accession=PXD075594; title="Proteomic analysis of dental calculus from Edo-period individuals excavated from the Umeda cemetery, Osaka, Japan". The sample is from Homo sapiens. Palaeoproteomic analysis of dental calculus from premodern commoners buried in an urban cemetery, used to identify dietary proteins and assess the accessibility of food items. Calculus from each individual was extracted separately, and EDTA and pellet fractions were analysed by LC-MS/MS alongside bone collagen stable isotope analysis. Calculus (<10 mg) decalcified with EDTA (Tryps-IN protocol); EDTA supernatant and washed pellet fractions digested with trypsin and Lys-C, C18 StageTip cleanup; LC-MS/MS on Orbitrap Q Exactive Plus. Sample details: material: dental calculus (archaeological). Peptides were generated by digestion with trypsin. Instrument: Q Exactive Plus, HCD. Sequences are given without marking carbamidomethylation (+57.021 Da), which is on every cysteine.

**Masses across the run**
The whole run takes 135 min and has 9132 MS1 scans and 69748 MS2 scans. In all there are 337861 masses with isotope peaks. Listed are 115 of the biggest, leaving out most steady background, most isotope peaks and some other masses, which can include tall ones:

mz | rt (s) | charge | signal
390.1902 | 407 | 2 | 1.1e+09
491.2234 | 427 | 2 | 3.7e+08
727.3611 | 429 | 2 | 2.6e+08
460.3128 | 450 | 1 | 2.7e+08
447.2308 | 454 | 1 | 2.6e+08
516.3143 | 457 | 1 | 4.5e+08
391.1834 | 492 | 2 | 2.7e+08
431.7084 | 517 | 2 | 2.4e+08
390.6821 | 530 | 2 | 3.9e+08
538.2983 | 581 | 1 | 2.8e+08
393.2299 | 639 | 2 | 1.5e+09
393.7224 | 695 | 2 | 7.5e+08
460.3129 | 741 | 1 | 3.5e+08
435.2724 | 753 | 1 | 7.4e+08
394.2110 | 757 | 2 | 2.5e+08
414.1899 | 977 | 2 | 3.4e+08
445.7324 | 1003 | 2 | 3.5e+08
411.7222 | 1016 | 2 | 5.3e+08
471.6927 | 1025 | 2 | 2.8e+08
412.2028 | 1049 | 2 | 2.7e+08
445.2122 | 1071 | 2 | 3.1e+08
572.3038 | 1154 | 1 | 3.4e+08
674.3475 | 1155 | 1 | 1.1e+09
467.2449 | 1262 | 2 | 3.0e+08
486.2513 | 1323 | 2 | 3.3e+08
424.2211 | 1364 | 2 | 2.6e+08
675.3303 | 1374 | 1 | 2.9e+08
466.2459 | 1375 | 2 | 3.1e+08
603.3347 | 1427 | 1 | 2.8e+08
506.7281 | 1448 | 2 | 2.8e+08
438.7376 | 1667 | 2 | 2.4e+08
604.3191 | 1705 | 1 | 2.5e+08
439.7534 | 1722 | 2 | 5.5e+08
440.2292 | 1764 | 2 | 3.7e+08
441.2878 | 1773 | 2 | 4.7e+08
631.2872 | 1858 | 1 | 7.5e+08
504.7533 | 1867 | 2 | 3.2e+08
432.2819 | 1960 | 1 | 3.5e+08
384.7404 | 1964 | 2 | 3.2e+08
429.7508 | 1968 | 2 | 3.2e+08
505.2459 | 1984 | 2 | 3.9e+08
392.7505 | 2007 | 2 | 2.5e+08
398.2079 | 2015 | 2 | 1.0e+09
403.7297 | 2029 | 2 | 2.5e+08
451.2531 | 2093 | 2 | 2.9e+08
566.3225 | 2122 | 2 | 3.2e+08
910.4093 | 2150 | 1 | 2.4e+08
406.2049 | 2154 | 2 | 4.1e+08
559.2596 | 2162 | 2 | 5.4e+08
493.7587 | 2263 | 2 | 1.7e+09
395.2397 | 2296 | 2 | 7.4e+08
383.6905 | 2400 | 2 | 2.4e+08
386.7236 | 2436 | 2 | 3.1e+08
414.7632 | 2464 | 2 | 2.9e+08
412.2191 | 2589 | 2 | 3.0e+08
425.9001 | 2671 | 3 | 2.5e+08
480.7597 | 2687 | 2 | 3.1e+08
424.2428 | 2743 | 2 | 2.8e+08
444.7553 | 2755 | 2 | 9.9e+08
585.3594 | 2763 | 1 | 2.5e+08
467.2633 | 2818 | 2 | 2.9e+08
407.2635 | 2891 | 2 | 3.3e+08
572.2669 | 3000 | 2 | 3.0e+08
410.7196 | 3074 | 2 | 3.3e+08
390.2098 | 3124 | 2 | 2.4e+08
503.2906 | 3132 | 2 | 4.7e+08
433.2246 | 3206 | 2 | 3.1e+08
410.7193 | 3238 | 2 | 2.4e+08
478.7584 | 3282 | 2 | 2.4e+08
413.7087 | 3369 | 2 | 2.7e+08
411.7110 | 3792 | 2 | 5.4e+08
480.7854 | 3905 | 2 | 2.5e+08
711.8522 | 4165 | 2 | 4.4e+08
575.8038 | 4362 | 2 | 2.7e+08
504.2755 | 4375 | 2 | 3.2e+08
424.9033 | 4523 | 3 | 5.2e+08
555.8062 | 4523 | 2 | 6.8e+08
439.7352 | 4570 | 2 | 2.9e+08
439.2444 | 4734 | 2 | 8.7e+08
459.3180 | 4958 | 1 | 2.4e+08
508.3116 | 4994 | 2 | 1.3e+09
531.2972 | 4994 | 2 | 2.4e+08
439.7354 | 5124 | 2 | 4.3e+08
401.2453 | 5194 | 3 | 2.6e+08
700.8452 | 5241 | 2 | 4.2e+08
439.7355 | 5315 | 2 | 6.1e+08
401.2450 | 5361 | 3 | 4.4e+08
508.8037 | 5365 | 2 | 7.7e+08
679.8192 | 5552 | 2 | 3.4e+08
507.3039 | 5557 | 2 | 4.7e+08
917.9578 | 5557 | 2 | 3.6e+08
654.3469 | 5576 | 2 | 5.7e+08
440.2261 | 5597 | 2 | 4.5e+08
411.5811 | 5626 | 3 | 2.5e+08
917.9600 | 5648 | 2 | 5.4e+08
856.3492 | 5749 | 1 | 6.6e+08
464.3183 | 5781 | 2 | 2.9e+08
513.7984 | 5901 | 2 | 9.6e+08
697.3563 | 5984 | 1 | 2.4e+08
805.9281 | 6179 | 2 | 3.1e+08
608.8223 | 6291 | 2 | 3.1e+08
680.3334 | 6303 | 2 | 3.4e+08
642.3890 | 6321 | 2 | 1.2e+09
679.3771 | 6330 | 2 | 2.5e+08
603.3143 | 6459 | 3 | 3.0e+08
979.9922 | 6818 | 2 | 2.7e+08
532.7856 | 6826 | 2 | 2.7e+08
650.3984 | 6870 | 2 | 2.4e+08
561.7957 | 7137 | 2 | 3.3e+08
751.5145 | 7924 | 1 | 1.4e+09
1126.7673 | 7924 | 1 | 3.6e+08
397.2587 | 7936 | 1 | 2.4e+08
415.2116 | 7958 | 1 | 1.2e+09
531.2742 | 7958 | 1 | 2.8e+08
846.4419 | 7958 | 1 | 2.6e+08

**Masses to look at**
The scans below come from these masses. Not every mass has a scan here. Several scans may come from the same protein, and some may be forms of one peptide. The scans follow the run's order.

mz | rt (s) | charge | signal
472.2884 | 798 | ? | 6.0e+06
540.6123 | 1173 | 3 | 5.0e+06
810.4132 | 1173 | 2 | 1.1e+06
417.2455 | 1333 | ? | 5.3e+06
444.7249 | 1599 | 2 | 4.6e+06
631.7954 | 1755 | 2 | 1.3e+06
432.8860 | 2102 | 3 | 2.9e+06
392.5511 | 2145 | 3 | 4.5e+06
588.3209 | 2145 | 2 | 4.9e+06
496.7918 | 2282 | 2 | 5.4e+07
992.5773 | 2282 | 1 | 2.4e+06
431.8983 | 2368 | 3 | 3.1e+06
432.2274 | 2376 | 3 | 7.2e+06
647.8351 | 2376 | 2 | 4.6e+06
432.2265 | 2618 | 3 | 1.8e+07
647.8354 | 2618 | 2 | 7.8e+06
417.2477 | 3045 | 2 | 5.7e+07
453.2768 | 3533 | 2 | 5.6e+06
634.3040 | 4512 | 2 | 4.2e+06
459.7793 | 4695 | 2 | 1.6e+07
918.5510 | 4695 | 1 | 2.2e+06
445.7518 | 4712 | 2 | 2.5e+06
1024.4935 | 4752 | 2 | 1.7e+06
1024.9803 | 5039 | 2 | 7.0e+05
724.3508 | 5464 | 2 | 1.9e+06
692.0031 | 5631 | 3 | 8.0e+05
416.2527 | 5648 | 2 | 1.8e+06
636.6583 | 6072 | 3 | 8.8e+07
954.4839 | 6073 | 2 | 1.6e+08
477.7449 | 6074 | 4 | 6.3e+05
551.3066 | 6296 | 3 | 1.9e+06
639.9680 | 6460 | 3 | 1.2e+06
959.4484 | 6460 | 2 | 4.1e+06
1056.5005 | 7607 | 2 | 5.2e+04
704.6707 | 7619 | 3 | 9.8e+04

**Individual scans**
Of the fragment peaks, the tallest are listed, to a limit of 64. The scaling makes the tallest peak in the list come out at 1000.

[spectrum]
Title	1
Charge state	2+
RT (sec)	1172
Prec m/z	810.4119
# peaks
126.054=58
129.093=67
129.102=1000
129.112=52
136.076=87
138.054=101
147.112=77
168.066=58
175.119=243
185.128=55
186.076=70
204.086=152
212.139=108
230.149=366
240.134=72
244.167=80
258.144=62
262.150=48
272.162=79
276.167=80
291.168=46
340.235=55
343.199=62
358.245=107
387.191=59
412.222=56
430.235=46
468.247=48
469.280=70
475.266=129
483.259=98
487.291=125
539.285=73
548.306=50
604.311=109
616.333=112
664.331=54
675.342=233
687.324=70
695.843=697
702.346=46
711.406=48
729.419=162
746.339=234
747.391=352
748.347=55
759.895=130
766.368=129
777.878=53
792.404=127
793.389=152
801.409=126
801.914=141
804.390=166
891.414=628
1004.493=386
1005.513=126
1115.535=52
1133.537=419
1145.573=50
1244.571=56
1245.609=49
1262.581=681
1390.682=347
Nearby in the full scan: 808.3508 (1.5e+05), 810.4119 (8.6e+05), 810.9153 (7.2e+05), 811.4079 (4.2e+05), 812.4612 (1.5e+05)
Candidate: TKKQ[Deamidated]ELSEAEQATR [very high, 99%]
Protein: Complement C3 (C3, P01024)
Marked peaks: y(1) 175.119 | y(2) 276.167 | y(4) 475.266 | y(5) 604.311 | y(6) 675.342 | y(7) 804.390 | y(8) 891.414 | y(9) 1004.493 | y(10) 1133.537 | y(11) 1262.581 | y(12) 1390.682 | y(12)²⁺ 695.843 | y(13)²⁺ 759.895 | b(2) 230.149 | b(3) 358.245 | b(4) 487.291 | b(5) 616.333 | b(6) 729.419 | b(10) 1145.573 | y(10)-H2O 1115.535 | y(11)-H2O 1244.571 | y(12)-NH3²⁺ 687.324 | b(2)-H2O 212.139 | b(3)-H2O 340.235 | b(4)-H2O 469.280 | b(6)-H2O 711.406 | b(12)-NH3²⁺ 664.331 | p-H2O²⁺ 801.409 | p-NH3²⁺ 801.914 | internal KQ[Deamidated] 258.144 | internal KQ[Deamidated]E 387.191

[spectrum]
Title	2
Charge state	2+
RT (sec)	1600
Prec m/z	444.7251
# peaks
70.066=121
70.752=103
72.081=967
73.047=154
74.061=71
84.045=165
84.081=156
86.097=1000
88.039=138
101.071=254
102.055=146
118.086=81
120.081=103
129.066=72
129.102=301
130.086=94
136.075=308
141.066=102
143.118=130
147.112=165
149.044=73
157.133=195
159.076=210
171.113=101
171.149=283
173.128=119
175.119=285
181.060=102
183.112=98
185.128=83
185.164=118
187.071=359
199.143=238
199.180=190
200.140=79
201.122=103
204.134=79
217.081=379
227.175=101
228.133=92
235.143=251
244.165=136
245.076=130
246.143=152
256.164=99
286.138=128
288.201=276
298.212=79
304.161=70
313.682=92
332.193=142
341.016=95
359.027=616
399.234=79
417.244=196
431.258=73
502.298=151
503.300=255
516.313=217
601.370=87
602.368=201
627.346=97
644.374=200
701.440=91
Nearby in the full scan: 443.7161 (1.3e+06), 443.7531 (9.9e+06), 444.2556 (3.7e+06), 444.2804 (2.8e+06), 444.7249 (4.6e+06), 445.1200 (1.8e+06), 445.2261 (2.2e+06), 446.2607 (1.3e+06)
Candidate: N[Deamidated]EQVEIR [moderate, 65%]; or anything else [very low, 35%]
Protein: Complement C3 (C3, P01024), if the peptide is right
Marked peaks: y(1) 175.119 | y(2) 288.201 | y(3) 417.244 | y(4) 516.313 | y(5) 644.374 | b(2) 245.076 | y(3)-H2O 399.234 | y(5)-NH3 627.346 | y(5)-H2O²⁺ 313.682 | a(1) 88.039 | a(2) 217.081 | imm V 72.081 | imm E-H2O 84.045 | imm L/I 86.097 | imm Q 101.071 | imm E 102.055

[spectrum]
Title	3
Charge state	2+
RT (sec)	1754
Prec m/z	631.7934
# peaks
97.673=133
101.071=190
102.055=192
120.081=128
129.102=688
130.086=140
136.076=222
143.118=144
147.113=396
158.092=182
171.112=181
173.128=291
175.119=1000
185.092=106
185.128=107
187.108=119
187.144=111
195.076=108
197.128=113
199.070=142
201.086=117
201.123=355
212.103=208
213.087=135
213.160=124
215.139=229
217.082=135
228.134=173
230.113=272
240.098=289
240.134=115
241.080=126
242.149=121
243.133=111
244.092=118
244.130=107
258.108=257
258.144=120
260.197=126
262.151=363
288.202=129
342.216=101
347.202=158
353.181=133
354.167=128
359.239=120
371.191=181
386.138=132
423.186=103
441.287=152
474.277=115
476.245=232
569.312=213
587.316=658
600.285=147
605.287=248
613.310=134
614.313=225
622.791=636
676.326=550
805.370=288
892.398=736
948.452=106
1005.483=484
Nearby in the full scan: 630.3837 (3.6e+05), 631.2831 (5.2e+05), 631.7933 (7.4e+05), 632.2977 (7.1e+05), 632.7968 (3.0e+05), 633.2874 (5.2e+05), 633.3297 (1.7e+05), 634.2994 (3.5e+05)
Candidate: QELSEAEQ[Deamidated]ATR [very high, 99%]
Protein: Complement C3 (C3, P01024)
Marked peaks: y(1) 175.119 | y(3) 347.202 | y(4) 476.245 | y(5) 605.287 | y(6) 676.326 | y(7) 805.370 | y(8) 892.398 | y(9) 1005.483 | b(2) 258.108 | b(3) 371.191 | y(1)-NH3 158.092 | b(2)-H2O 240.098 | b(2)-NH3 241.080 | b(3)-H2O 353.181 | b(3)-NH3 354.167 | a(1) 101.071 | a(2) 230.113 | p-H2O²⁺ 622.791 | internal LS-CO 173.128 | internal SE-H2O 199.070 | internal EA 201.086 | internal LS 201.123 | internal EL-CO 215.139 | internal SE 217.082 | internal EL 243.133 | imm E 102.055

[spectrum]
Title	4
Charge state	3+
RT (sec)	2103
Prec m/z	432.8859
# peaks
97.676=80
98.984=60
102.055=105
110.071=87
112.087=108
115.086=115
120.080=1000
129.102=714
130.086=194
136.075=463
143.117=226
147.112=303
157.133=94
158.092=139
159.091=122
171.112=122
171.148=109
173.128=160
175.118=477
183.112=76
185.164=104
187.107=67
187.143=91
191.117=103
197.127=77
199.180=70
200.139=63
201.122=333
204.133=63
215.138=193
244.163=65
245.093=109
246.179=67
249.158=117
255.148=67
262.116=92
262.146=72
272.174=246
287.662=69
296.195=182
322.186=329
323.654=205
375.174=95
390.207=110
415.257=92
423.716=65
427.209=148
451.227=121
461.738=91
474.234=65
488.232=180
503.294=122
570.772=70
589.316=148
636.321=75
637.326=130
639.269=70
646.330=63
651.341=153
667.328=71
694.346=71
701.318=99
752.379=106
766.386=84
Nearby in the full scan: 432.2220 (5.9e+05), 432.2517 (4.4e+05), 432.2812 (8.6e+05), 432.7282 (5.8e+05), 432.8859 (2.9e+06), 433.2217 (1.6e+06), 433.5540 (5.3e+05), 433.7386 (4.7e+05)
Candidate: RW[Dioxidation]RDSLEFR [high, 90%]
Protein: Alpha-1-antichymotrypsin (SERPINA3, P01011)
Marked peaks: y(1) 175.118 | y(2) 322.186 | y(3) 451.227 | y(5) 651.341 | y(7)²⁺ 461.738 | y(8)²⁺ 570.772 | b(2) 375.174 | b(4)²⁺ 323.654 | b(6)²⁺ 423.716 | b(7)²⁺ 488.232 | y(1)-NH3 158.092 | p-NH3³⁺ 427.209 | imm E 102.055 | imm R-NH3 112.087 | imm F 120.080 | imm W 159.091

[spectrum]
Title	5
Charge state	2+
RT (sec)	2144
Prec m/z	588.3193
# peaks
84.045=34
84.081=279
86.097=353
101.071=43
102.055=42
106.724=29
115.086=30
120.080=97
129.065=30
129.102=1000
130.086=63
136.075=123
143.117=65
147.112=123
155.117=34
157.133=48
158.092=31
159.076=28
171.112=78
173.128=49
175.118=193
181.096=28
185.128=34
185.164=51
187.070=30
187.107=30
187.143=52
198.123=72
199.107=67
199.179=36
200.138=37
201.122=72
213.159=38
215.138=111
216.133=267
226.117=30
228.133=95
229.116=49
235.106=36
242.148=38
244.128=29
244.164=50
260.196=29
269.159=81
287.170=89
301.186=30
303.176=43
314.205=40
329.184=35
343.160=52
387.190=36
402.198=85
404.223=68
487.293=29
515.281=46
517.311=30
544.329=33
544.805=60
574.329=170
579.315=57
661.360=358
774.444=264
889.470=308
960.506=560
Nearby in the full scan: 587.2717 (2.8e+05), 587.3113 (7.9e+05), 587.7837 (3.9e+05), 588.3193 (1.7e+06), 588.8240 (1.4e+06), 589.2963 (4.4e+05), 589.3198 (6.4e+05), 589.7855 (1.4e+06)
Candidate: SKADLSGITGAR [high, 90%]
Protein: Alpha-1-antichymotrypsin (SERPINA3, P01011)
Marked peaks: y(1) 175.118 | y(3) 303.176 | y(4) 404.223 | y(5) 517.311 | y(6) 574.329 | y(7) 661.360 | y(8) 774.444 | y(9) 889.470 | y(10) 960.506 | y(11)²⁺ 544.805 | b(2) 216.133 | b(3) 287.170 | b(4) 402.198 | b(5) 515.281 | y(1)-NH3 158.092 | b(2)-H2O 198.123 | b(2)-NH3 199.107 | b(3)-H2O 269.159 | p-H2O²⁺ 579.315 | internal GA-CO 101.071 | internal GA 129.065 | internal GI-CO 143.117 | internal TG 159.076 | internal GI 171.112 | internal LS-CO 173.128 | internal AD 187.070 | internal IT-CO 187.143 | internal KA 200.138 | internal LS 201.122 | internal IT 215.138 | internal DL 229.116 | imm K-NH3 84.081 | imm L/I 86.097

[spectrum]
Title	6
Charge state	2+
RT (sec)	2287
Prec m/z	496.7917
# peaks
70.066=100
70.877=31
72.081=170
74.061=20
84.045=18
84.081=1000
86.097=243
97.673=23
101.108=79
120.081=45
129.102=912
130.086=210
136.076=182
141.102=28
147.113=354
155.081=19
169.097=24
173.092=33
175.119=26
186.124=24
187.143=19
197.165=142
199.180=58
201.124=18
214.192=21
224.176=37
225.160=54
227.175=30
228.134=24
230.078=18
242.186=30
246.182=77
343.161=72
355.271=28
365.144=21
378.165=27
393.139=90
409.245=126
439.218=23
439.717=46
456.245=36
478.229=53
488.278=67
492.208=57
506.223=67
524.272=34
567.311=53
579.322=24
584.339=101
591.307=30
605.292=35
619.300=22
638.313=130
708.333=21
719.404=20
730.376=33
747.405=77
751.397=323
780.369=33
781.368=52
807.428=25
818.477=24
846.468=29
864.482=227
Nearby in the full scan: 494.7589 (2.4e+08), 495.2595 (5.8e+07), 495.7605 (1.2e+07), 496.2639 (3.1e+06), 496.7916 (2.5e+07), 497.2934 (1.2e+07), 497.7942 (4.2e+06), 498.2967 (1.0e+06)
Candidate: KLINDYVK [very high, 99%]
Protein: Alpha-1-antichymotrypsin (SERPINA3, P01011)
Marked peaks: y(1) 147.113 | y(2) 246.182 | y(3) 409.245 | y(4) 524.272 | y(5) 638.313 | y(6) 751.397 | y(7) 864.482 | b(2) 242.186 | b(3) 355.271 | b(5) 584.339 | b(6) 747.405 | b(7) 846.468 | y(1)-H2O 129.102 | y(1)-NH3 130.086 | b(2)-H2O 224.176 | b(2)-NH3 225.160 | b(5)-NH3 567.311 | b(6)-NH3 730.376 | a(1) 101.108 | a(2) 214.192 | a(6) 719.404 | a(7) 818.477 | p-NH3²⁺ 488.278 | internal LI-CO 199.180 | internal LI 227.175 | internal IN 228.134 | internal ND 230.078 | internal IND 343.161 | internal DYV 378.165 | internal NDY 393.139 | internal LIND 456.245 | internal NDYV 492.208 | internal INDY 506.223 | imm V 72.081 | imm K-NH3 84.081 | imm L/I 86.097 | imm Y 136.076

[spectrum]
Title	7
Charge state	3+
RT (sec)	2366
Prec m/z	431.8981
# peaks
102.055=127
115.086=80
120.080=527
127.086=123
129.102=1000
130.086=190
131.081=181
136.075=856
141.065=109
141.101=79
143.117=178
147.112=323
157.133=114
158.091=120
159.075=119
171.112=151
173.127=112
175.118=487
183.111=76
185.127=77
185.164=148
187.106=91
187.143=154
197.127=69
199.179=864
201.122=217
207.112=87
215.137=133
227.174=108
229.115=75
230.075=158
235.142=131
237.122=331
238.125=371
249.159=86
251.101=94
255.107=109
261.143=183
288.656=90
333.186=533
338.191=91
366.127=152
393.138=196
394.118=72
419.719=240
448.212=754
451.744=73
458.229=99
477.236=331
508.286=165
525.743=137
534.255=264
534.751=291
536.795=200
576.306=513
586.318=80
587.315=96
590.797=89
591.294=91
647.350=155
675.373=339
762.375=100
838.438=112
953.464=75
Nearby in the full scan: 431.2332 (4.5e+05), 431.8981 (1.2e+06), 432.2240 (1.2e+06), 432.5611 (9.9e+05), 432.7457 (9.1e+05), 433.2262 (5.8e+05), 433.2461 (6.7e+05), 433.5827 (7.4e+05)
Candidate: LINDYVKN[Deamidated]GTR [very high, 99%]
Protein: Alpha-1-antichymotrypsin (SERPINA3, P01011)
Marked peaks: y(1) 175.118 | y(3) 333.186 | y(4) 448.212 | y(5) 576.306 | y(5)²⁺ 288.656 | y(6) 675.373 | y(6)²⁺ 338.191 | y(7) 838.438 | y(7)²⁺ 419.719 | y(8) 953.464 | y(8)²⁺ 477.236 | y(9)²⁺ 534.255 | y(10)²⁺ 590.797 | b(2) 227.174 | y(1)-NH3 158.091 | y(9)-NH3²⁺ 525.743 | a(2) 199.179 | internal GT-CO 131.081 | internal GT-H2O 141.065 | internal GT 159.075 | internal ND 230.075 | internal NDY 393.138 | imm Y 136.075 | y(10)²⁺ isotope 591.294

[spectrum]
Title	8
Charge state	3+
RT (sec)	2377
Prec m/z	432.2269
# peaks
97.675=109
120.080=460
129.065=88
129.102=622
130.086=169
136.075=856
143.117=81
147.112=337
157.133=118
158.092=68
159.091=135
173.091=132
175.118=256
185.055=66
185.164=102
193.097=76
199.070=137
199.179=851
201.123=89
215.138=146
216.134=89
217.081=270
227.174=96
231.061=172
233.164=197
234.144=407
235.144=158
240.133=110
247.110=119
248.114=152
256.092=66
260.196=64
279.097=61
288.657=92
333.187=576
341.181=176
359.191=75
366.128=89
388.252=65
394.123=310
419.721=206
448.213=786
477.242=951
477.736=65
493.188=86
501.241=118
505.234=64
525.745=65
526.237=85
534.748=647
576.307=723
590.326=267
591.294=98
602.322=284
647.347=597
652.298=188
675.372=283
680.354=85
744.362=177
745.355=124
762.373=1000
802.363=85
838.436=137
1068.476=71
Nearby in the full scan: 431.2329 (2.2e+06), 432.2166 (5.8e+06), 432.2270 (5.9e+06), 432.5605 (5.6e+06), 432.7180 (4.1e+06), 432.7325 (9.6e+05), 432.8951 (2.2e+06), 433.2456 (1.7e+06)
Relative to scan 7, the neutral mass is about 0.99 Da heavier. The peaks in common include scan 7's y(1), y(3), y(4), y(5), y(5)²⁺, y(6), y(7) and y(7)²⁺. Moved by the same mass, divided by the ion's charge: scan 7's y(9)²⁺ to 534.748, y(10)²⁺ to 591.294.
Candidate: LIN[Deamidated]DYVKN[Deamidated]GTR [very high, 98%]
Protein: Alpha-1-antichymotrypsin (SERPINA3, P01011)
Marked peaks: y(1) 175.118 | y(3) 333.187 | y(4) 448.213 | y(5) 576.307 | y(5)²⁺ 288.657 | y(6) 675.372 | y(7) 838.436 | y(7)²⁺ 419.721 | y(9)²⁺ 534.748 | y(10)²⁺ 591.294 | b(2) 227.174 | y(1)-NH3 158.092 | y(9)-H2O²⁺ 525.745 | y(9)-NH3²⁺ 526.237 | a(2) 199.179 | internal N[Deamidated]D 231.061 | internal DY 279.097 | internal N[Deamidated]DY 394.123 | internal N[Deamidated]DYV 493.188 | imm Y 136.075

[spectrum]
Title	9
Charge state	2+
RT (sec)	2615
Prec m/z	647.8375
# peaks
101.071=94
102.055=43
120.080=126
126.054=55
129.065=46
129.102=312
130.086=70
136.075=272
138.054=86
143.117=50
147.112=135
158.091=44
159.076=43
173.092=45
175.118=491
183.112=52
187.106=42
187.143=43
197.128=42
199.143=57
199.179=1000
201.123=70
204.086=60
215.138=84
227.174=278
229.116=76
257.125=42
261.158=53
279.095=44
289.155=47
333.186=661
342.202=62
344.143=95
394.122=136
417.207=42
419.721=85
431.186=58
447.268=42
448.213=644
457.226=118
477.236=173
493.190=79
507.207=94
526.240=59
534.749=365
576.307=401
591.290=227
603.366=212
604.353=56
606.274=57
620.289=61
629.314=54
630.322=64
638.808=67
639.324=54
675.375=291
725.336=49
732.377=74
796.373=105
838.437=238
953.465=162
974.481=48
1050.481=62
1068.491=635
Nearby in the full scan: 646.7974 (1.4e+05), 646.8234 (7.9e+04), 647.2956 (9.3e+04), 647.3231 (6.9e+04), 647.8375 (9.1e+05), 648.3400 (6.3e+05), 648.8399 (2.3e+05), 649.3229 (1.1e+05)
The same neutral mass as scan 8, in a different charge state, but 4 min later. The peaks in common include scan 8's y(3), y(4), y(5), y(6), y(7), y(7)²⁺, y(9)²⁺ and y(10)²⁺.
Candidate: LIN[Deamidated]DYVKN[Deamidated]GTR [very high, 99%]
Protein: Alpha-1-antichymotrypsin (SERPINA3, P01011)
Marked peaks: y(1) 175.118 | y(3) 333.186 | y(4) 448.213 | y(5) 576.307 | y(6) 675.375 | y(7) 838.437 | y(7)²⁺ 419.721 | y(8) 953.465 | y(8)²⁺ 477.236 | y(9) 1068.491 | y(9)²⁺ 534.749 | y(10)²⁺ 591.290 | b(2) 227.174 | b(3) 342.202 | b(4) 457.226 | b(5) 620.289 | y(1)-NH3 158.091 | y(4)-NH3 431.186 | y(9)-H2O 1050.481 | y(9)-NH3²⁺ 526.240 | a(2) 199.179 | p-NH3²⁺ 639.324 | internal GT 159.076 | internal IN[Deamidated]-CO 201.123 | internal IN[Deamidated] 229.116 | internal DY 279.095 | internal IN[Deamidated]D 344.143 | internal N[Deamidated]DY 394.122 | internal N[Deamidated]DYV 493.190 | internal IN[Deamidated]DY 507.207 | imm Y 136.075

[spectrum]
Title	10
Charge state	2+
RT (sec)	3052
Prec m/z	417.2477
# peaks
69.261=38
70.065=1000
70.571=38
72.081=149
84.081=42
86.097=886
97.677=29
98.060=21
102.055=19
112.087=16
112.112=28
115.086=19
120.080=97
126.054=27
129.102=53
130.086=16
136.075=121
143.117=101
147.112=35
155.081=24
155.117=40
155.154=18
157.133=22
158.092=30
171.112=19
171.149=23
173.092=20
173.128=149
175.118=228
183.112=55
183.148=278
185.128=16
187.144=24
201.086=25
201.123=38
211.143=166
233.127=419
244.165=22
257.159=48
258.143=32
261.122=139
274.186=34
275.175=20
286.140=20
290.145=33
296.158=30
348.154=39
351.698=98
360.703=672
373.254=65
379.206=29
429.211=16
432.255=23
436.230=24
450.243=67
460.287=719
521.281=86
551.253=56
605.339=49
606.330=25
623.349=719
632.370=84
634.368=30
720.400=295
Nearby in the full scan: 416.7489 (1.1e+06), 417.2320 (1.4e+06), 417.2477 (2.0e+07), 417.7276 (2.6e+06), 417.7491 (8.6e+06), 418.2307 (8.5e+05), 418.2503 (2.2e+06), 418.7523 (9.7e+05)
Candidate: LPYSVVR [high, 85%]; or IPYSVVR [very low, 10%]
Protein: Complement C3 (C3, P01024) (or a close relative)
Marked peaks for the leading candidate: y(1) 175.118 | y(2) 274.186 | y(3) 373.254 | y(4) 460.287 | y(5) 623.349 | y(6) 720.400 | y(6)²⁺ 360.703 | b(2) 211.143 | y(1)-NH3 158.092 | y(2)-NH3 257.159 | y(5)-H2O 605.339 | y(6)-H2O²⁺ 351.698 | a(2) 183.148 | internal PY-CO 233.127 | internal PY 261.122 | internal PYS 348.154 | imm P 70.065 | imm V 72.081 | imm L/I 86.097 | imm R-NH3 112.087 | imm Y 136.075

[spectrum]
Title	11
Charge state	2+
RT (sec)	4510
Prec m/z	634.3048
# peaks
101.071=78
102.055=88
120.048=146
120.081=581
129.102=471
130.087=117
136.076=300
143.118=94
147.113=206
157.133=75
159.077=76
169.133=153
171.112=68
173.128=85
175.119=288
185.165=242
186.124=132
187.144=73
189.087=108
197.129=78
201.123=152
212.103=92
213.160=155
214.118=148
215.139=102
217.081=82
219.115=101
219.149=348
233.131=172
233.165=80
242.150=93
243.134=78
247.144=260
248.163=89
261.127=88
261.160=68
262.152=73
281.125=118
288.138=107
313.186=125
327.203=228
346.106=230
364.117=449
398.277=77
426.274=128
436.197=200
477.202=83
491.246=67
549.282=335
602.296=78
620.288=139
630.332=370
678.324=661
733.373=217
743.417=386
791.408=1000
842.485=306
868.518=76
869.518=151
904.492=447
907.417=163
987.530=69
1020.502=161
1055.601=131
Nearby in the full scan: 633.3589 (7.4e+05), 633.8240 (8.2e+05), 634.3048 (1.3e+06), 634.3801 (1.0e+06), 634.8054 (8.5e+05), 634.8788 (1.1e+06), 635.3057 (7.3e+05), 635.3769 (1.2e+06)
Candidate: N[Deamidated]TM[Oxidation]ILEICTR [very high, 98%]
Protein: Complement C3 (C3, P01024)
Marked peaks: y(1) 175.119 | y(3) 436.197 | y(4) 549.282 | y(5) 678.324 | y(6) 791.408 | y(7) 904.492 | b(2) 217.081 | b(3) 364.117 | b(4) 477.202 | y(8)-CH4SO 987.530 | b(3)-H2O 346.106 | a(2) 189.087 | imm E 102.055

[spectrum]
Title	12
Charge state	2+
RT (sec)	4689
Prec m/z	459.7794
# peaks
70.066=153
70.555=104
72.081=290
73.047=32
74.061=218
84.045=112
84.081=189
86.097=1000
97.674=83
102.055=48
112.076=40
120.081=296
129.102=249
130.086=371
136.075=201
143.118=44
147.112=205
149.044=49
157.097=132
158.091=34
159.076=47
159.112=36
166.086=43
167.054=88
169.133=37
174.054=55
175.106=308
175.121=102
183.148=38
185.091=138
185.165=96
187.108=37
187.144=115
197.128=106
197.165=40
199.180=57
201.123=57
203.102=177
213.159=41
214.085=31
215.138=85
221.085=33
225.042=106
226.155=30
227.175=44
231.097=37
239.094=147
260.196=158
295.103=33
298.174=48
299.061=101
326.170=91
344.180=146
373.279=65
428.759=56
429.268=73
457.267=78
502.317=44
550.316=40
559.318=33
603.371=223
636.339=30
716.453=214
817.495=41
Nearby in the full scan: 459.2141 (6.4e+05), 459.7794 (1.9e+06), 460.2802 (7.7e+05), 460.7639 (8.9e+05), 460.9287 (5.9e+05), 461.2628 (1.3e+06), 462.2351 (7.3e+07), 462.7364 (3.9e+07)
Candidate: TTLTEILK [very high, 99%]
Protein: Alpha-1-antichymotrypsin (SERPINA3, P01011)
Marked peaks: y(1) 147.112 | y(2) 260.196 | y(3) 373.279 | y(4) 502.317 | y(5) 603.371 | y(6) 716.453 | y(7) 817.495 | b(2) 203.102 | y(1)-H2O 129.102 | y(1)-NH3 130.086 | b(2)-H2O 185.091 | b(3)-H2O 298.174 | a(1) 74.061 | a(2) 175.106 | internal TL-CO 187.144 | internal TL-H2O 197.128 | internal IL-CO 199.180 | internal TL 215.138 | internal IL 227.175 | internal TE 231.097 | internal LTE-H2O 326.170 | internal LTE 344.180 | internal LTEI 457.267 | imm E-H2O 84.045 | imm K-NH3 84.081 | imm L/I 86.097 | imm E 102.055

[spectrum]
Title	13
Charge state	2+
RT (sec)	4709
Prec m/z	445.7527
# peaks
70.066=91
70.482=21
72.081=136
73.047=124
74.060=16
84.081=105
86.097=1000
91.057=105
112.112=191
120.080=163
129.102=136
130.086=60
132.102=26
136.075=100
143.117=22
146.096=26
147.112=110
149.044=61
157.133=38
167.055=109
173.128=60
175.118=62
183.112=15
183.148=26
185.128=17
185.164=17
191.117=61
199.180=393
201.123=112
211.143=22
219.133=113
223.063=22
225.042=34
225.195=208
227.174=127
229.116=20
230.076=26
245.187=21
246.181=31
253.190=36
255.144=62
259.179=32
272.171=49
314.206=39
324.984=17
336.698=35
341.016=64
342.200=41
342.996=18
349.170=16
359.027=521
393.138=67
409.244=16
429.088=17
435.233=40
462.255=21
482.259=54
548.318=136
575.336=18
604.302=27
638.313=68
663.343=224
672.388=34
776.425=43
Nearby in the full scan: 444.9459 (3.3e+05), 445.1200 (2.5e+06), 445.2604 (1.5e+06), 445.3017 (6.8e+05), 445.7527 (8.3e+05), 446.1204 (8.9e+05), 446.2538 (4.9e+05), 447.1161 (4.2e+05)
Candidate: [Delta:H(2)C(2)]-LINDYVK [very low, 35%]; or anything else [moderate, 65%]
Protein: Alpha-1-antichymotrypsin (SERPINA3, P01011), if the peptide is right
Marked peaks: y(1) 147.112 | y(2) 246.181 | y(3) 409.244 | y(5) 638.313 | b(2) 253.190 | b(4) 482.259 | y(1)-H2O 129.102 | y(1)-NH3 130.086 | a(1) 112.112 | a(2) 225.195 | internal NDY 393.138 | imm V 72.081 | imm K-NH3 84.081 | imm L/I 86.097 | imm Y 136.075

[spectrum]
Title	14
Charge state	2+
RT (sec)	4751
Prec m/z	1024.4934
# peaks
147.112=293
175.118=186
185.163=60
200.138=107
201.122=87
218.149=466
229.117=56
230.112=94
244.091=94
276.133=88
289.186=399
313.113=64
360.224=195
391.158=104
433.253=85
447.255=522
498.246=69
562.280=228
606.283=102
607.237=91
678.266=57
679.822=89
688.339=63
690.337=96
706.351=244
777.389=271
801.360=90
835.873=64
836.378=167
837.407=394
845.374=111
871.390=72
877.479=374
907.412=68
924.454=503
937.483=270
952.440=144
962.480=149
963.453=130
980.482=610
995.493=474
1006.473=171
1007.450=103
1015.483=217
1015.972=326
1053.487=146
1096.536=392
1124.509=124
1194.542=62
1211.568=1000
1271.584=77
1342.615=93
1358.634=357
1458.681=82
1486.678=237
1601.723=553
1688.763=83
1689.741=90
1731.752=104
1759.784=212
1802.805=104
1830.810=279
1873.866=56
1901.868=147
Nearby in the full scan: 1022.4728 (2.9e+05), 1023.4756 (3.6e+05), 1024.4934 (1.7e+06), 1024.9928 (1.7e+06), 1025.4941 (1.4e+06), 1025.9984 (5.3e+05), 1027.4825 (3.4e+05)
Candidate: RLYGSEAFATDFQDSAAAK [very high, 99%]
Protein: Alpha-1-antichymotrypsin (SERPINA3, P01011)
Marked peaks: y(1) 147.112 | y(2) 218.149 | y(3) 289.186 | y(4) 360.224 | y(5) 447.255 | y(6) 562.280 | y(7) 690.337 | y(8) 837.407 | y(9) 952.440 | y(10) 1053.487 | y(11) 1124.509 | y(12) 1271.584 | y(13) 1342.615 | b(3) 433.253 | b(6) 706.351 | b(7) 777.389 | b(8) 924.454 | b(9) 995.493 | b(9)²⁺ 498.246 | b(10) 1096.536 | b(11) 1211.568 | b(11)²⁺ 606.283 | b(12) 1358.634 | b(12)²⁺ 679.822 | b(13) 1486.678 | b(14) 1601.723 | b(14)²⁺ 801.360 | b(15) 1688.763 | b(16) 1759.784 | b(17) 1830.810 | b(18) 1901.868 | y(2)-H2O 200.138 | y(2)-NH3 201.122 | y(18)-H2O 1873.866 | b(6)-H2O 688.339 | b(11)-NH3 1194.542 | b(15)-H2O²⁺ 835.873 | b(15)-NH3²⁺ 836.378 | b(16)-H2O²⁺ 871.390 | b(17)-NH3²⁺ 907.412 | p-H2O²⁺ 1015.483 | p-NH3²⁺ 1015.972 | internal SAA 230.112 | internal QD 244.091 | internal FQ 276.133 | internal DFQ 391.158

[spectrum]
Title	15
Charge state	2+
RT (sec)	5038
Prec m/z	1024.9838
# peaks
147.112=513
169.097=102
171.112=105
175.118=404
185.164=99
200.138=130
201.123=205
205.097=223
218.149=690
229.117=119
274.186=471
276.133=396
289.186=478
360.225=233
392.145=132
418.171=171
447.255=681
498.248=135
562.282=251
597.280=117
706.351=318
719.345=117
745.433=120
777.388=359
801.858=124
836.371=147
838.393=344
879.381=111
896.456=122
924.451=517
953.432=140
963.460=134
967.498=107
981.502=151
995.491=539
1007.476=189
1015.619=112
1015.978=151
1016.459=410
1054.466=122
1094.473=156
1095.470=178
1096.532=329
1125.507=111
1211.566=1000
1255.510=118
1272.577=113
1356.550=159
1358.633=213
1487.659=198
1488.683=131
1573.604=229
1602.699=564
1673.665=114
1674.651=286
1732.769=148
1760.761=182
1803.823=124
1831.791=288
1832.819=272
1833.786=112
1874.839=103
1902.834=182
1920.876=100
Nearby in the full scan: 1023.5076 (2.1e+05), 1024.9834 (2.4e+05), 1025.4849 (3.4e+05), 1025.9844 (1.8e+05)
Against scan 14, this peptide measures about 0.98 Da heavier. Shared peaks include scan 14's b(11), b(12), y(1), y(2), y(3), y(4), y(5) and y(6). Shifted by that mass, divided by the ion's charge: that scan's b(13) to 1487.659, b(14) to 1602.699, b(14)²⁺ to 801.858, b(16) to 1760.761, b(17) to 1831.791.
Candidate: RLYGSEAFATDFQ[Deamidated]DSAAAK [very high, 99%]
Protein: Alpha-1-antichymotrypsin (SERPINA3, P01011)
Marked peaks: y(1) 147.112 | y(2) 218.149 | y(3) 289.186 | y(4) 360.225 | y(5) 447.255 | y(6) 562.282 | y(8) 838.393 | y(9) 953.432 | y(10) 1054.466 | y(11) 1125.507 | y(12) 1272.577 | b(6) 706.351 | b(7) 777.388 | b(8) 924.451 | b(9) 995.491 | b(9)²⁺ 498.248 | b(10) 1096.532 | b(11) 1211.566 | b(12) 1358.633 | b(13) 1487.659 | b(14) 1602.699 | b(14)²⁺ 801.858 | b(16) 1760.761 | b(17) 1831.791 | b(18) 1902.834 | y(2)-H2O 200.138 | y(2)-NH3 201.123 | y(18)-H2O 1874.839 | b(11)-H2O²⁺ 597.280 | b(15)-H2O²⁺ 836.371 | a(8) 896.456 | a(9) 967.498 | a(16) 1732.769 | a(17) 1803.823 | p-H2O²⁺ 1015.978 | p-NH3²⁺ 1016.459 | internal DFQ[Deamidated] 392.145

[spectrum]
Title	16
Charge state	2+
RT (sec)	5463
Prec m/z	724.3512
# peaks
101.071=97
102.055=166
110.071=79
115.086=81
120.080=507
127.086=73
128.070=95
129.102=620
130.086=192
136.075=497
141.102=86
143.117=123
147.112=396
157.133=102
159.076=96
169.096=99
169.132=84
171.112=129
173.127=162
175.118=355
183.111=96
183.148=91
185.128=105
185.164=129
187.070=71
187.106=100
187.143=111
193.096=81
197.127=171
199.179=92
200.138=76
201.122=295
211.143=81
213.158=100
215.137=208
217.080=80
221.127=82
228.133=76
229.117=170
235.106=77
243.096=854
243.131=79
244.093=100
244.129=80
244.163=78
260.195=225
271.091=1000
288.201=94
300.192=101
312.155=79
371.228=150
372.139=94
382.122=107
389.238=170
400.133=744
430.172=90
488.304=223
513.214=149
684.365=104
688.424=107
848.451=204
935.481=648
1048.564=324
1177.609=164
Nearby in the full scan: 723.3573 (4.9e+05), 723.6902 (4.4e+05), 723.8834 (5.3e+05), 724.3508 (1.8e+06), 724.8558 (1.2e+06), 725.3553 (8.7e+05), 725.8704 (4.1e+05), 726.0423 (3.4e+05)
Candidate: [Delta:H(2)C(2)]-DEELSCTVVELK [high, 85%]; or anything else [very low, 15%]
Protein: Alpha-1-antichymotrypsin (SERPINA3, P01011)
Marked peaks: y(1) 147.112 | y(2) 260.195 | y(3) 389.238 | y(4) 488.304 | y(6) 688.424 | y(7) 848.451 | y(8) 935.481 | y(9) 1048.564 | y(10) 1177.609 | b(2) 271.091 | b(3) 400.133 | b(4) 513.214 | y(1)-H2O 129.102 | y(1)-NH3 130.086 | y(3)-H2O 371.228 | b(3)-H2O 382.122 | a(2) 243.096 | a(3) 372.139 | internal LS-CO 173.127 | internal LS-H2O 183.111 | internal LS 201.122 | internal EL-CO 215.137 | internal VE 229.117 | internal EL 243.131 | internal TVV 300.192 | imm E 102.055

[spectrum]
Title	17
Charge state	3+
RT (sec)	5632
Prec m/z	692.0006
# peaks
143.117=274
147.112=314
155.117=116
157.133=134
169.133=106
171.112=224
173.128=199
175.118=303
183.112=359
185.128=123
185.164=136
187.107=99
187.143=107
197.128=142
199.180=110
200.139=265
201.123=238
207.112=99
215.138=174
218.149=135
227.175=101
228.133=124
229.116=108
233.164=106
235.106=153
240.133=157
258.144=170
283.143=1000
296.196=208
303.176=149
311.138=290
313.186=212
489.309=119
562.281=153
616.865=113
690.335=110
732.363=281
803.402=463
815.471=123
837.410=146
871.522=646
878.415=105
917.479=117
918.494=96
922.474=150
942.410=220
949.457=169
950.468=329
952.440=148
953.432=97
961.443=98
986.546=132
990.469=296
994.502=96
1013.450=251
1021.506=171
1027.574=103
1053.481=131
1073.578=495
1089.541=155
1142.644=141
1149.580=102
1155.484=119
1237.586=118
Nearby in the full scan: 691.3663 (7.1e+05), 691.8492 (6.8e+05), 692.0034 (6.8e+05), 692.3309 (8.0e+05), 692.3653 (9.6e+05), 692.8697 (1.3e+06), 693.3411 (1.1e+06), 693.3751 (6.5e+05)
Compared with scan 14, this peptide measures about 26.01 Da heavier. Shared peaks include scan 14's y(1), y(2), y(6), y(7), y(8), y(9) and y(10). Moved by the same mass: scan 14's b(6) to 732.363, b(7) to 803.402, b(8) to 950.468, b(9) to 1021.506, b(11) to 1237.586.
Candidate: [Delta:H(2)C(2)]-RLYGSEAFATDFQDSAAAK [moderate, 70%]; or anything else [very low, 30%]
Protein: Alpha-1-antichymotrypsin (SERPINA3, P01011), if the peptide is right
Marked peaks: y(1) 147.112 | y(2) 218.149 | y(6) 562.281 | y(7) 690.335 | y(8) 837.410 | y(9) 952.440 | y(10) 1053.481 | b(6) 732.363 | b(7) 803.402 | b(8) 950.468 | b(9) 1021.506 | b(11) 1237.586 | y(2)-H2O 200.139 | y(2)-NH3 201.123 | a(8) 922.474

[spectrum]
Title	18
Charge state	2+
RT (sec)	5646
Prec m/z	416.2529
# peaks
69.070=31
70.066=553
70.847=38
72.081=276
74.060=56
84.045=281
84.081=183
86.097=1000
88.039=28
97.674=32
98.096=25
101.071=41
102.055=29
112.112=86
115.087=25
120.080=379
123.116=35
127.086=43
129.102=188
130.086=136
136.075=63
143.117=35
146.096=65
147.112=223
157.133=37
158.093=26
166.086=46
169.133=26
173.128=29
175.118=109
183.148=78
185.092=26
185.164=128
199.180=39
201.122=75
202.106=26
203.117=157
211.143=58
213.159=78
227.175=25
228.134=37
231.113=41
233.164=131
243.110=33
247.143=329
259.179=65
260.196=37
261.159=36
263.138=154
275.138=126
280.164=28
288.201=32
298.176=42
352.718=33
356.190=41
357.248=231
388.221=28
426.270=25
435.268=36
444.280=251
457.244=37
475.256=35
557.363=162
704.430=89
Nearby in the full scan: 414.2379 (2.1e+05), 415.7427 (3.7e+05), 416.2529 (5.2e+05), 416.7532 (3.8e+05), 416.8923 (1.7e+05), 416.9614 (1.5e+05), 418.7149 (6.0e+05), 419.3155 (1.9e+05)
Candidate: [Delta:H(2)C(2)]-TFISPIK [high, 85%]; or anything else [very low, 15%]
Protein: Complement C3 (C3, P01024)
Marked peaks: y(1) 147.112 | y(2) 260.196 | y(3) 357.248 | y(4) 444.280 | y(5) 557.363 | y(6) 704.430 | y(6)²⁺ 352.718 | b(2) 275.138 | b(3) 388.221 | b(4) 475.256 | y(1)-H2O 129.102 | y(1)-NH3 130.086 | y(4)-H2O 426.270 | b(4)-H2O 457.244 | a(2) 247.143 | internal IS-CO 173.128 | internal PI-CO 183.148 | internal SP 185.092 | internal IS 201.122 | internal PI 211.143 | internal FI-CO 233.164 | internal FI 261.159 | internal ISP-H2O 280.164 | internal ISP 298.176 | imm P 70.066 | imm T 74.060 | imm K-NH3 84.081 | imm L/I 86.097 | imm F 120.080

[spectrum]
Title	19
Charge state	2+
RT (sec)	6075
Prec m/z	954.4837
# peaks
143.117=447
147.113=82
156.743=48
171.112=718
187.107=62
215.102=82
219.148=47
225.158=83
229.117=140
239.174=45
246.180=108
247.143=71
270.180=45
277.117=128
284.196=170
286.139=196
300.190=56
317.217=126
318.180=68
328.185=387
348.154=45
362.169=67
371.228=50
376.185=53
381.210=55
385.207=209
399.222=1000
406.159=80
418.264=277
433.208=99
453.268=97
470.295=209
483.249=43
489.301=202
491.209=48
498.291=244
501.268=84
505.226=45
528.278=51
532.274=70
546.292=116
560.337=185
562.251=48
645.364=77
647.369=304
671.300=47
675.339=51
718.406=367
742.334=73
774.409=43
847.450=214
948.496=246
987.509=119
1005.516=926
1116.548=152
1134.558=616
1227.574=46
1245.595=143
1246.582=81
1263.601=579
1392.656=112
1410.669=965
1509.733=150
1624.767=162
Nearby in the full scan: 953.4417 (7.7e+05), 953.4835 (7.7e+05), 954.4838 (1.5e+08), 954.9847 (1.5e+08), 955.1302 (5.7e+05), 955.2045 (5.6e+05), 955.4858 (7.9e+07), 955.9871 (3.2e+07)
Candidate: AVLDVFEEGTEASAATAVK [very high, 99%]
Protein: Alpha-1-antichymotrypsin (SERPINA3, P01011)
Marked peaks: y(1) 147.113 | y(2) 246.180 | y(3) 317.217 | y(4) 418.264 | y(5) 489.301 | y(6) 560.337 | y(7) 647.369 | y(8) 718.406 | y(9) 847.450 | y(10) 948.496 | y(11) 1005.516 | y(12) 1134.558 | y(13) 1263.601 | y(14) 1410.669 | y(15) 1509.733 | y(16) 1624.767 | b(2) 171.112 | b(3) 284.196 | b(4) 399.222 | b(5) 498.291 | b(6) 645.364 | y(3)-NH3 300.190 | y(11)-H2O 987.509 | y(12)-H2O 1116.548 | y(13)-H2O 1245.595 | y(13)-NH3 1246.582 | y(14)-H2O 1392.656 | b(4)-H2O 381.210 | a(2) 143.117 | a(4) 371.228 | a(5) 470.295 | internal DV-CO 187.107 | internal DV 215.102 | internal VF-CO 219.148 | internal LD 229.117 | internal VF 247.143 | internal FE 277.117 | internal VLD 328.185 | internal DVF 362.169 | internal VFE 376.185 | internal FEE 406.159 | internal DVFE 491.209 | internal VFEE 505.226

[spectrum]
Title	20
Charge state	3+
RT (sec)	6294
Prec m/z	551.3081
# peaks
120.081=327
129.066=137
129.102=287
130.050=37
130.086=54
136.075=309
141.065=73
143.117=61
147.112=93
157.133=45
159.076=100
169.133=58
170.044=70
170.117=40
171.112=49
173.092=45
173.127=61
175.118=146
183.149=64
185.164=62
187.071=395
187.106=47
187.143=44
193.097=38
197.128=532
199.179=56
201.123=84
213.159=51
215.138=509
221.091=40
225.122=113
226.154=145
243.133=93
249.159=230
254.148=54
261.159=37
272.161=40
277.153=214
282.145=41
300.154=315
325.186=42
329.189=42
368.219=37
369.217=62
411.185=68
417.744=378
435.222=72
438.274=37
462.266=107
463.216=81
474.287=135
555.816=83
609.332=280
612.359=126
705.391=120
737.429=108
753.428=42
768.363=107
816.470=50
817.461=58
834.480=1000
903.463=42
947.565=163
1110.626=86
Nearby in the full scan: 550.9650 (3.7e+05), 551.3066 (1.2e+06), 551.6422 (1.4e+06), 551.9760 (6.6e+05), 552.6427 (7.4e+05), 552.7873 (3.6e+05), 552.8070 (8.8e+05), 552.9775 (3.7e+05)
Candidate: EIGELYLPKFSISR [very high, 99%]
Protein: Alpha-1-antichymotrypsin (SERPINA3, P01011)
Marked peaks: y(1) 175.118 | y(4) 462.266 | y(5) 609.332 | y(6) 737.429 | y(6)²⁺ 369.217 | y(7) 834.480 | y(7)²⁺ 417.744 | y(8) 947.565 | y(8)²⁺ 474.287 | y(9) 1110.626 | y(9)²⁺ 555.816 | y(10)²⁺ 612.359 | y(12)²⁺ 705.391 | b(2) 243.133 | b(3) 300.154 | y(7)-H2O 816.470 | y(7)-NH3 817.461 | b(2)-H2O 225.122 | b(3)-H2O 282.145 | b(4)-H2O 411.185 | a(2) 215.138 | a(3) 272.161 | internal IG-CO 143.117 | internal GE-CO 159.076 | internal IG 171.112 | internal SI-CO 173.127 | internal GE 187.071 | internal SI 201.123 | internal PK 226.154 | internal LY-CO 249.159 | internal LY 277.153 | internal FSIS 435.222 | internal GELY 463.216 | imm F 120.081 | imm Y 136.075

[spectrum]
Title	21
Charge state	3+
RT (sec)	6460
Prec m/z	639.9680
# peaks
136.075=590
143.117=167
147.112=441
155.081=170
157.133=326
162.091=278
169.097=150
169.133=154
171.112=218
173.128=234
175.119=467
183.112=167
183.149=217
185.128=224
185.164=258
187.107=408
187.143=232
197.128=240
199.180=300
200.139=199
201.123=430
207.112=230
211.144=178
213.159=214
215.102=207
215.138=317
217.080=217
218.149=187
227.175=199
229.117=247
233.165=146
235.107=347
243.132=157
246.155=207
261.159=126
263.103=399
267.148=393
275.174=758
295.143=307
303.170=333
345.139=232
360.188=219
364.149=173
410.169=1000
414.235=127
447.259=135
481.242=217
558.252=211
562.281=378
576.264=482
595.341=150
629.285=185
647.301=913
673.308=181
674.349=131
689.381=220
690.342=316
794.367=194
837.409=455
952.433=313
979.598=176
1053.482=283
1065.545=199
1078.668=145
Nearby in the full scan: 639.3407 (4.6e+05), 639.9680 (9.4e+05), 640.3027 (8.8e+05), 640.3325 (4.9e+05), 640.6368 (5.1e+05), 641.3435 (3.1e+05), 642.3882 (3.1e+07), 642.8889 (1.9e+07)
Against scan 14, this peptide measures about 130.09 Da lighter. The peaks in common include that scan's y(1), y(2), y(5), y(6), y(7), y(8), y(9) and y(10). Shifted by that mass: that scan's b(3) to 303.170 (b(2) here), b(6) to 576.264 (b(5) here), b(7) to 647.301 (b(6) here), b(8) to 794.367 (b(7) here).
Candidate: [Delta:H(2)C(2)]-LYGSEAFATDFQDSAAAK [high, 90%]
Protein: Alpha-1-antichymotrypsin (SERPINA3, P01011)
Marked peaks: y(1) 147.112 | y(2) 218.149 | y(5) 447.259 | y(6) 562.281 | y(7) 690.342 | y(8) 837.409 | y(9) 952.433 | y(10) 1053.482 | b(2) 303.170 | b(3) 360.188 | b(5) 576.264 | b(6) 647.301 | b(7) 794.367 | y(2)-H2O 200.139 | y(2)-NH3 201.123 | y(7)-NH3 673.308 | b(5)-H2O 558.252 | b(6)-H2O 629.285 | a(2) 275.174 | internal GSEA 345.139 | internal TDF 364.149 | imm Y 136.075

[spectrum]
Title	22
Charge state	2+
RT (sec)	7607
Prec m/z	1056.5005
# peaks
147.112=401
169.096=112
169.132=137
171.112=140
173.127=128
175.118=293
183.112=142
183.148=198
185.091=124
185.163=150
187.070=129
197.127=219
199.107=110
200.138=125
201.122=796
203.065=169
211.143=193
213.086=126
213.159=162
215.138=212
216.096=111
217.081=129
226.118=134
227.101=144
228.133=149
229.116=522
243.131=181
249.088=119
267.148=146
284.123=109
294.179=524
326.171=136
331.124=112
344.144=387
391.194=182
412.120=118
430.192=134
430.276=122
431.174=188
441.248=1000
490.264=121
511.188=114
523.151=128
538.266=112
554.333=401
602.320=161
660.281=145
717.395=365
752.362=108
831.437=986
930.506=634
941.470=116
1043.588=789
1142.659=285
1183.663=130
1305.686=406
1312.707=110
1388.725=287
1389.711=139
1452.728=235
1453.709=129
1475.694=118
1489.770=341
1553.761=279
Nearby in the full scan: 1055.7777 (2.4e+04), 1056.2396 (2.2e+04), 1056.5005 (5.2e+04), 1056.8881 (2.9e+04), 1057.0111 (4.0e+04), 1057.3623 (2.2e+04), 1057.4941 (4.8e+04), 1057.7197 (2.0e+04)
Candidate: DLDSQTM[Oxidation]M[Dioxidation]VLVNYIFFK [high, 90%]
Protein: Alpha-1-antichymotrypsin (SERPINA3, P01011)
Marked peaks: y(1) 147.112 | y(2) 294.179 | y(3) 441.248 | y(4) 554.333 | y(5) 717.395 | y(6) 831.437 | y(7) 930.506 | y(8) 1043.588 | y(9) 1142.659 | y(10) 1305.686 | y(11) 1452.728 | y(12) 1553.761 | b(2) 229.116 | b(3) 344.144 | b(4) 431.174 | b(6) 660.281 | y(11)-CH4SO 1388.725 | y(12)-CH4SO 1489.770 | a(2) 201.122 | internal VL-CO 185.163 | internal DS 203.065 | internal VL 213.159 | internal SQ 216.096 | internal TM[Oxidation] 249.088 | internal DSQ 331.124 | internal NYI 391.194 | internal TM[Oxidation]M[Dioxidation] 412.120 | internal LVNY 490.264 | internal TM[Oxidation]M[Dioxidation]V 511.188 | internal NYIF 538.266

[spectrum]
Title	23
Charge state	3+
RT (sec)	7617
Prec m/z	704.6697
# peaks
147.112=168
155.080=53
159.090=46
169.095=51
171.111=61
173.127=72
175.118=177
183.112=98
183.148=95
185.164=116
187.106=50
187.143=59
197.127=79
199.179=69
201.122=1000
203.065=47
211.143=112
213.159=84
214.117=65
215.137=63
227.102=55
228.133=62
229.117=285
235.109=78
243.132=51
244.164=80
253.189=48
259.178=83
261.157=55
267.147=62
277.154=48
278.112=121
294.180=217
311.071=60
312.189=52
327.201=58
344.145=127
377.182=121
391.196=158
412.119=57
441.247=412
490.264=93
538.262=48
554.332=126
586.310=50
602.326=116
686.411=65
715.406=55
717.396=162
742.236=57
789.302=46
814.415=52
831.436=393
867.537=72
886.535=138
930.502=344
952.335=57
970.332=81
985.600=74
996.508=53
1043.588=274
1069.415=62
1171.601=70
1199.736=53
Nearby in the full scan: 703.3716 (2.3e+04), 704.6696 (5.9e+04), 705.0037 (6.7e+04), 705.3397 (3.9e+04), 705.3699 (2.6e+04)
The same neutral mass as scan 22, in a different charge state and at about the same time. Shared peaks include that scan's y(1), y(2), y(3), y(4), y(5), y(6), y(7) and y(8).
Candidate: DLDSQTM[Oxidation]M[Dioxidation]VLVNYIFFK [high, 90%]
Protein: Alpha-1-antichymotrypsin (SERPINA3, P01011)
Marked peaks: y(1) 147.112 | y(2) 294.180 | y(3) 441.247 | y(4) 554.332 | y(5) 717.396 | y(6) 831.436 | y(7) 930.502 | y(8) 1043.588 | b(2) 229.117 | b(3) 344.145 | b(9) 1069.415 | y(2)-NH3 277.154 | y(6)-NH3 814.415 | b(7)-H2O 789.302 | b(8)-H2O 952.335 | a(2) 201.122 | internal VL-CO 185.164 | internal DS 203.065 | internal VL 213.159 | internal VN 214.117 | internal IF 261.157 | internal NY 278.112 | internal M[Oxidation]M[Dioxidation] 311.071 | internal LVN 327.201 | internal VNY 377.182 | internal NYI 391.196 | internal TM[Oxidation]M[Dioxidation] 412.119 | internal LVNY 490.264 | internal NYIF 538.262

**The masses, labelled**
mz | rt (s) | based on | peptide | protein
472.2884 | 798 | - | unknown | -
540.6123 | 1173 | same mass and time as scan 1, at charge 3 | TKKQ[Deamidated]ELSEAEQATR | C3
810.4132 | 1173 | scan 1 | TKKQ[Deamidated]ELSEAEQATR | C3
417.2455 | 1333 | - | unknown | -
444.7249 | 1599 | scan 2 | N[Deamidated]EQVEIR (uncertain) | C3, if the peptide is right
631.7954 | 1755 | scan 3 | QELSEAEQ[Deamidated]ATR | C3
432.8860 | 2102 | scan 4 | RW[Dioxidation]RDSLEFR | SERPINA3
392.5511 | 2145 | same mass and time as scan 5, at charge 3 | SKADLSGITGAR | SERPINA3
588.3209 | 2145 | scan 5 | SKADLSGITGAR | SERPINA3
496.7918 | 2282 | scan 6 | KLINDYVK | SERPINA3
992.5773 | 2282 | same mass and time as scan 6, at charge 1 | KLINDYVK | SERPINA3
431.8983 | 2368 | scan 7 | LINDYVKN[Deamidated]GTR | SERPINA3
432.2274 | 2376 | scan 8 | LIN[Deamidated]DYVKN[Deamidated]GTR | SERPINA3
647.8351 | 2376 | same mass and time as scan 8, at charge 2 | LIN[Deamidated]DYVKN[Deamidated]GTR | SERPINA3
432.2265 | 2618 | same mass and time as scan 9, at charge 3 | LIN[Deamidated]DYVKN[Deamidated]GTR | SERPINA3
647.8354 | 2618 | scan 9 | LIN[Deamidated]DYVKN[Deamidated]GTR | SERPINA3
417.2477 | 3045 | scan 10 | LPYSVVR | C3 (or a close relative)
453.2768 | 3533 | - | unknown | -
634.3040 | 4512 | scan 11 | N[Deamidated]TM[Oxidation]ILEICTR | C3
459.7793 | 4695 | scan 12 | TTLTEILK | SERPINA3
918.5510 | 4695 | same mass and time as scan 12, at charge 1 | TTLTEILK | SERPINA3
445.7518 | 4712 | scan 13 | [Delta:H(2)C(2)]-LINDYVK (only a guess) | SERPINA3, if the peptide is right
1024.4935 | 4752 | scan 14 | RLYGSEAFATDFQDSAAAK | SERPINA3
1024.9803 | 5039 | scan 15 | RLYGSEAFATDFQ[Deamidated]DSAAAK | SERPINA3
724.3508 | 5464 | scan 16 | [Delta:H(2)C(2)]-DEELSCTVVELK | SERPINA3
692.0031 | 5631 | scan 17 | [Delta:H(2)C(2)]-RLYGSEAFATDFQDSAAAK (uncertain) | SERPINA3, if the peptide is right
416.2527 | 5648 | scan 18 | [Delta:H(2)C(2)]-TFISPIK | C3
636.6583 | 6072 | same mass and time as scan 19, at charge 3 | AVLDVFEEGTEASAATAVK | SERPINA3
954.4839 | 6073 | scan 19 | AVLDVFEEGTEASAATAVK | SERPINA3
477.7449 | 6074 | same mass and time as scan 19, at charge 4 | AVLDVFEEGTEASAATAVK | SERPINA3
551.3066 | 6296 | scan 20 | EIGELYLPKFSISR | SERPINA3
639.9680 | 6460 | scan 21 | [Delta:H(2)C(2)]-LYGSEAFATDFQDSAAAK | SERPINA3
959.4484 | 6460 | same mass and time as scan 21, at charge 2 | [Delta:H(2)C(2)]-LYGSEAFATDFQDSAAAK | SERPINA3
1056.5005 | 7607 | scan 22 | DLDSQTM[Oxidation]M[Dioxidation]VLVNYIFFK | SERPINA3
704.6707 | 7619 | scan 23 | DLDSQTM[Oxidation]M[Dioxidation]VLVNYIFFK | SERPINA3

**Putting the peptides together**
- Scans 1, 3, 10, 11 and 18: 5 peptides of Complement C3 (C3, P01024). These scans cover residues 426-439, 835-841, 1382-1391 and 1583-1589 of its 1663 residues. 1 of the peptides could also come from a close relative. Scan 2 may belong here too.
- Scans 4, 5, 6, 7, 8, 9, 12, 14, 15, 16, 19, 20, 21, 22 and 23: 11 peptides of Alpha-1-antichymotrypsin (SERPINA3, P01011). These scans cover residues 94-101, 159-189, 198-214, 256-267, 298-320, 339-350 and 361-379 of its 423 residues. Scans 13 and 17 may belong here too.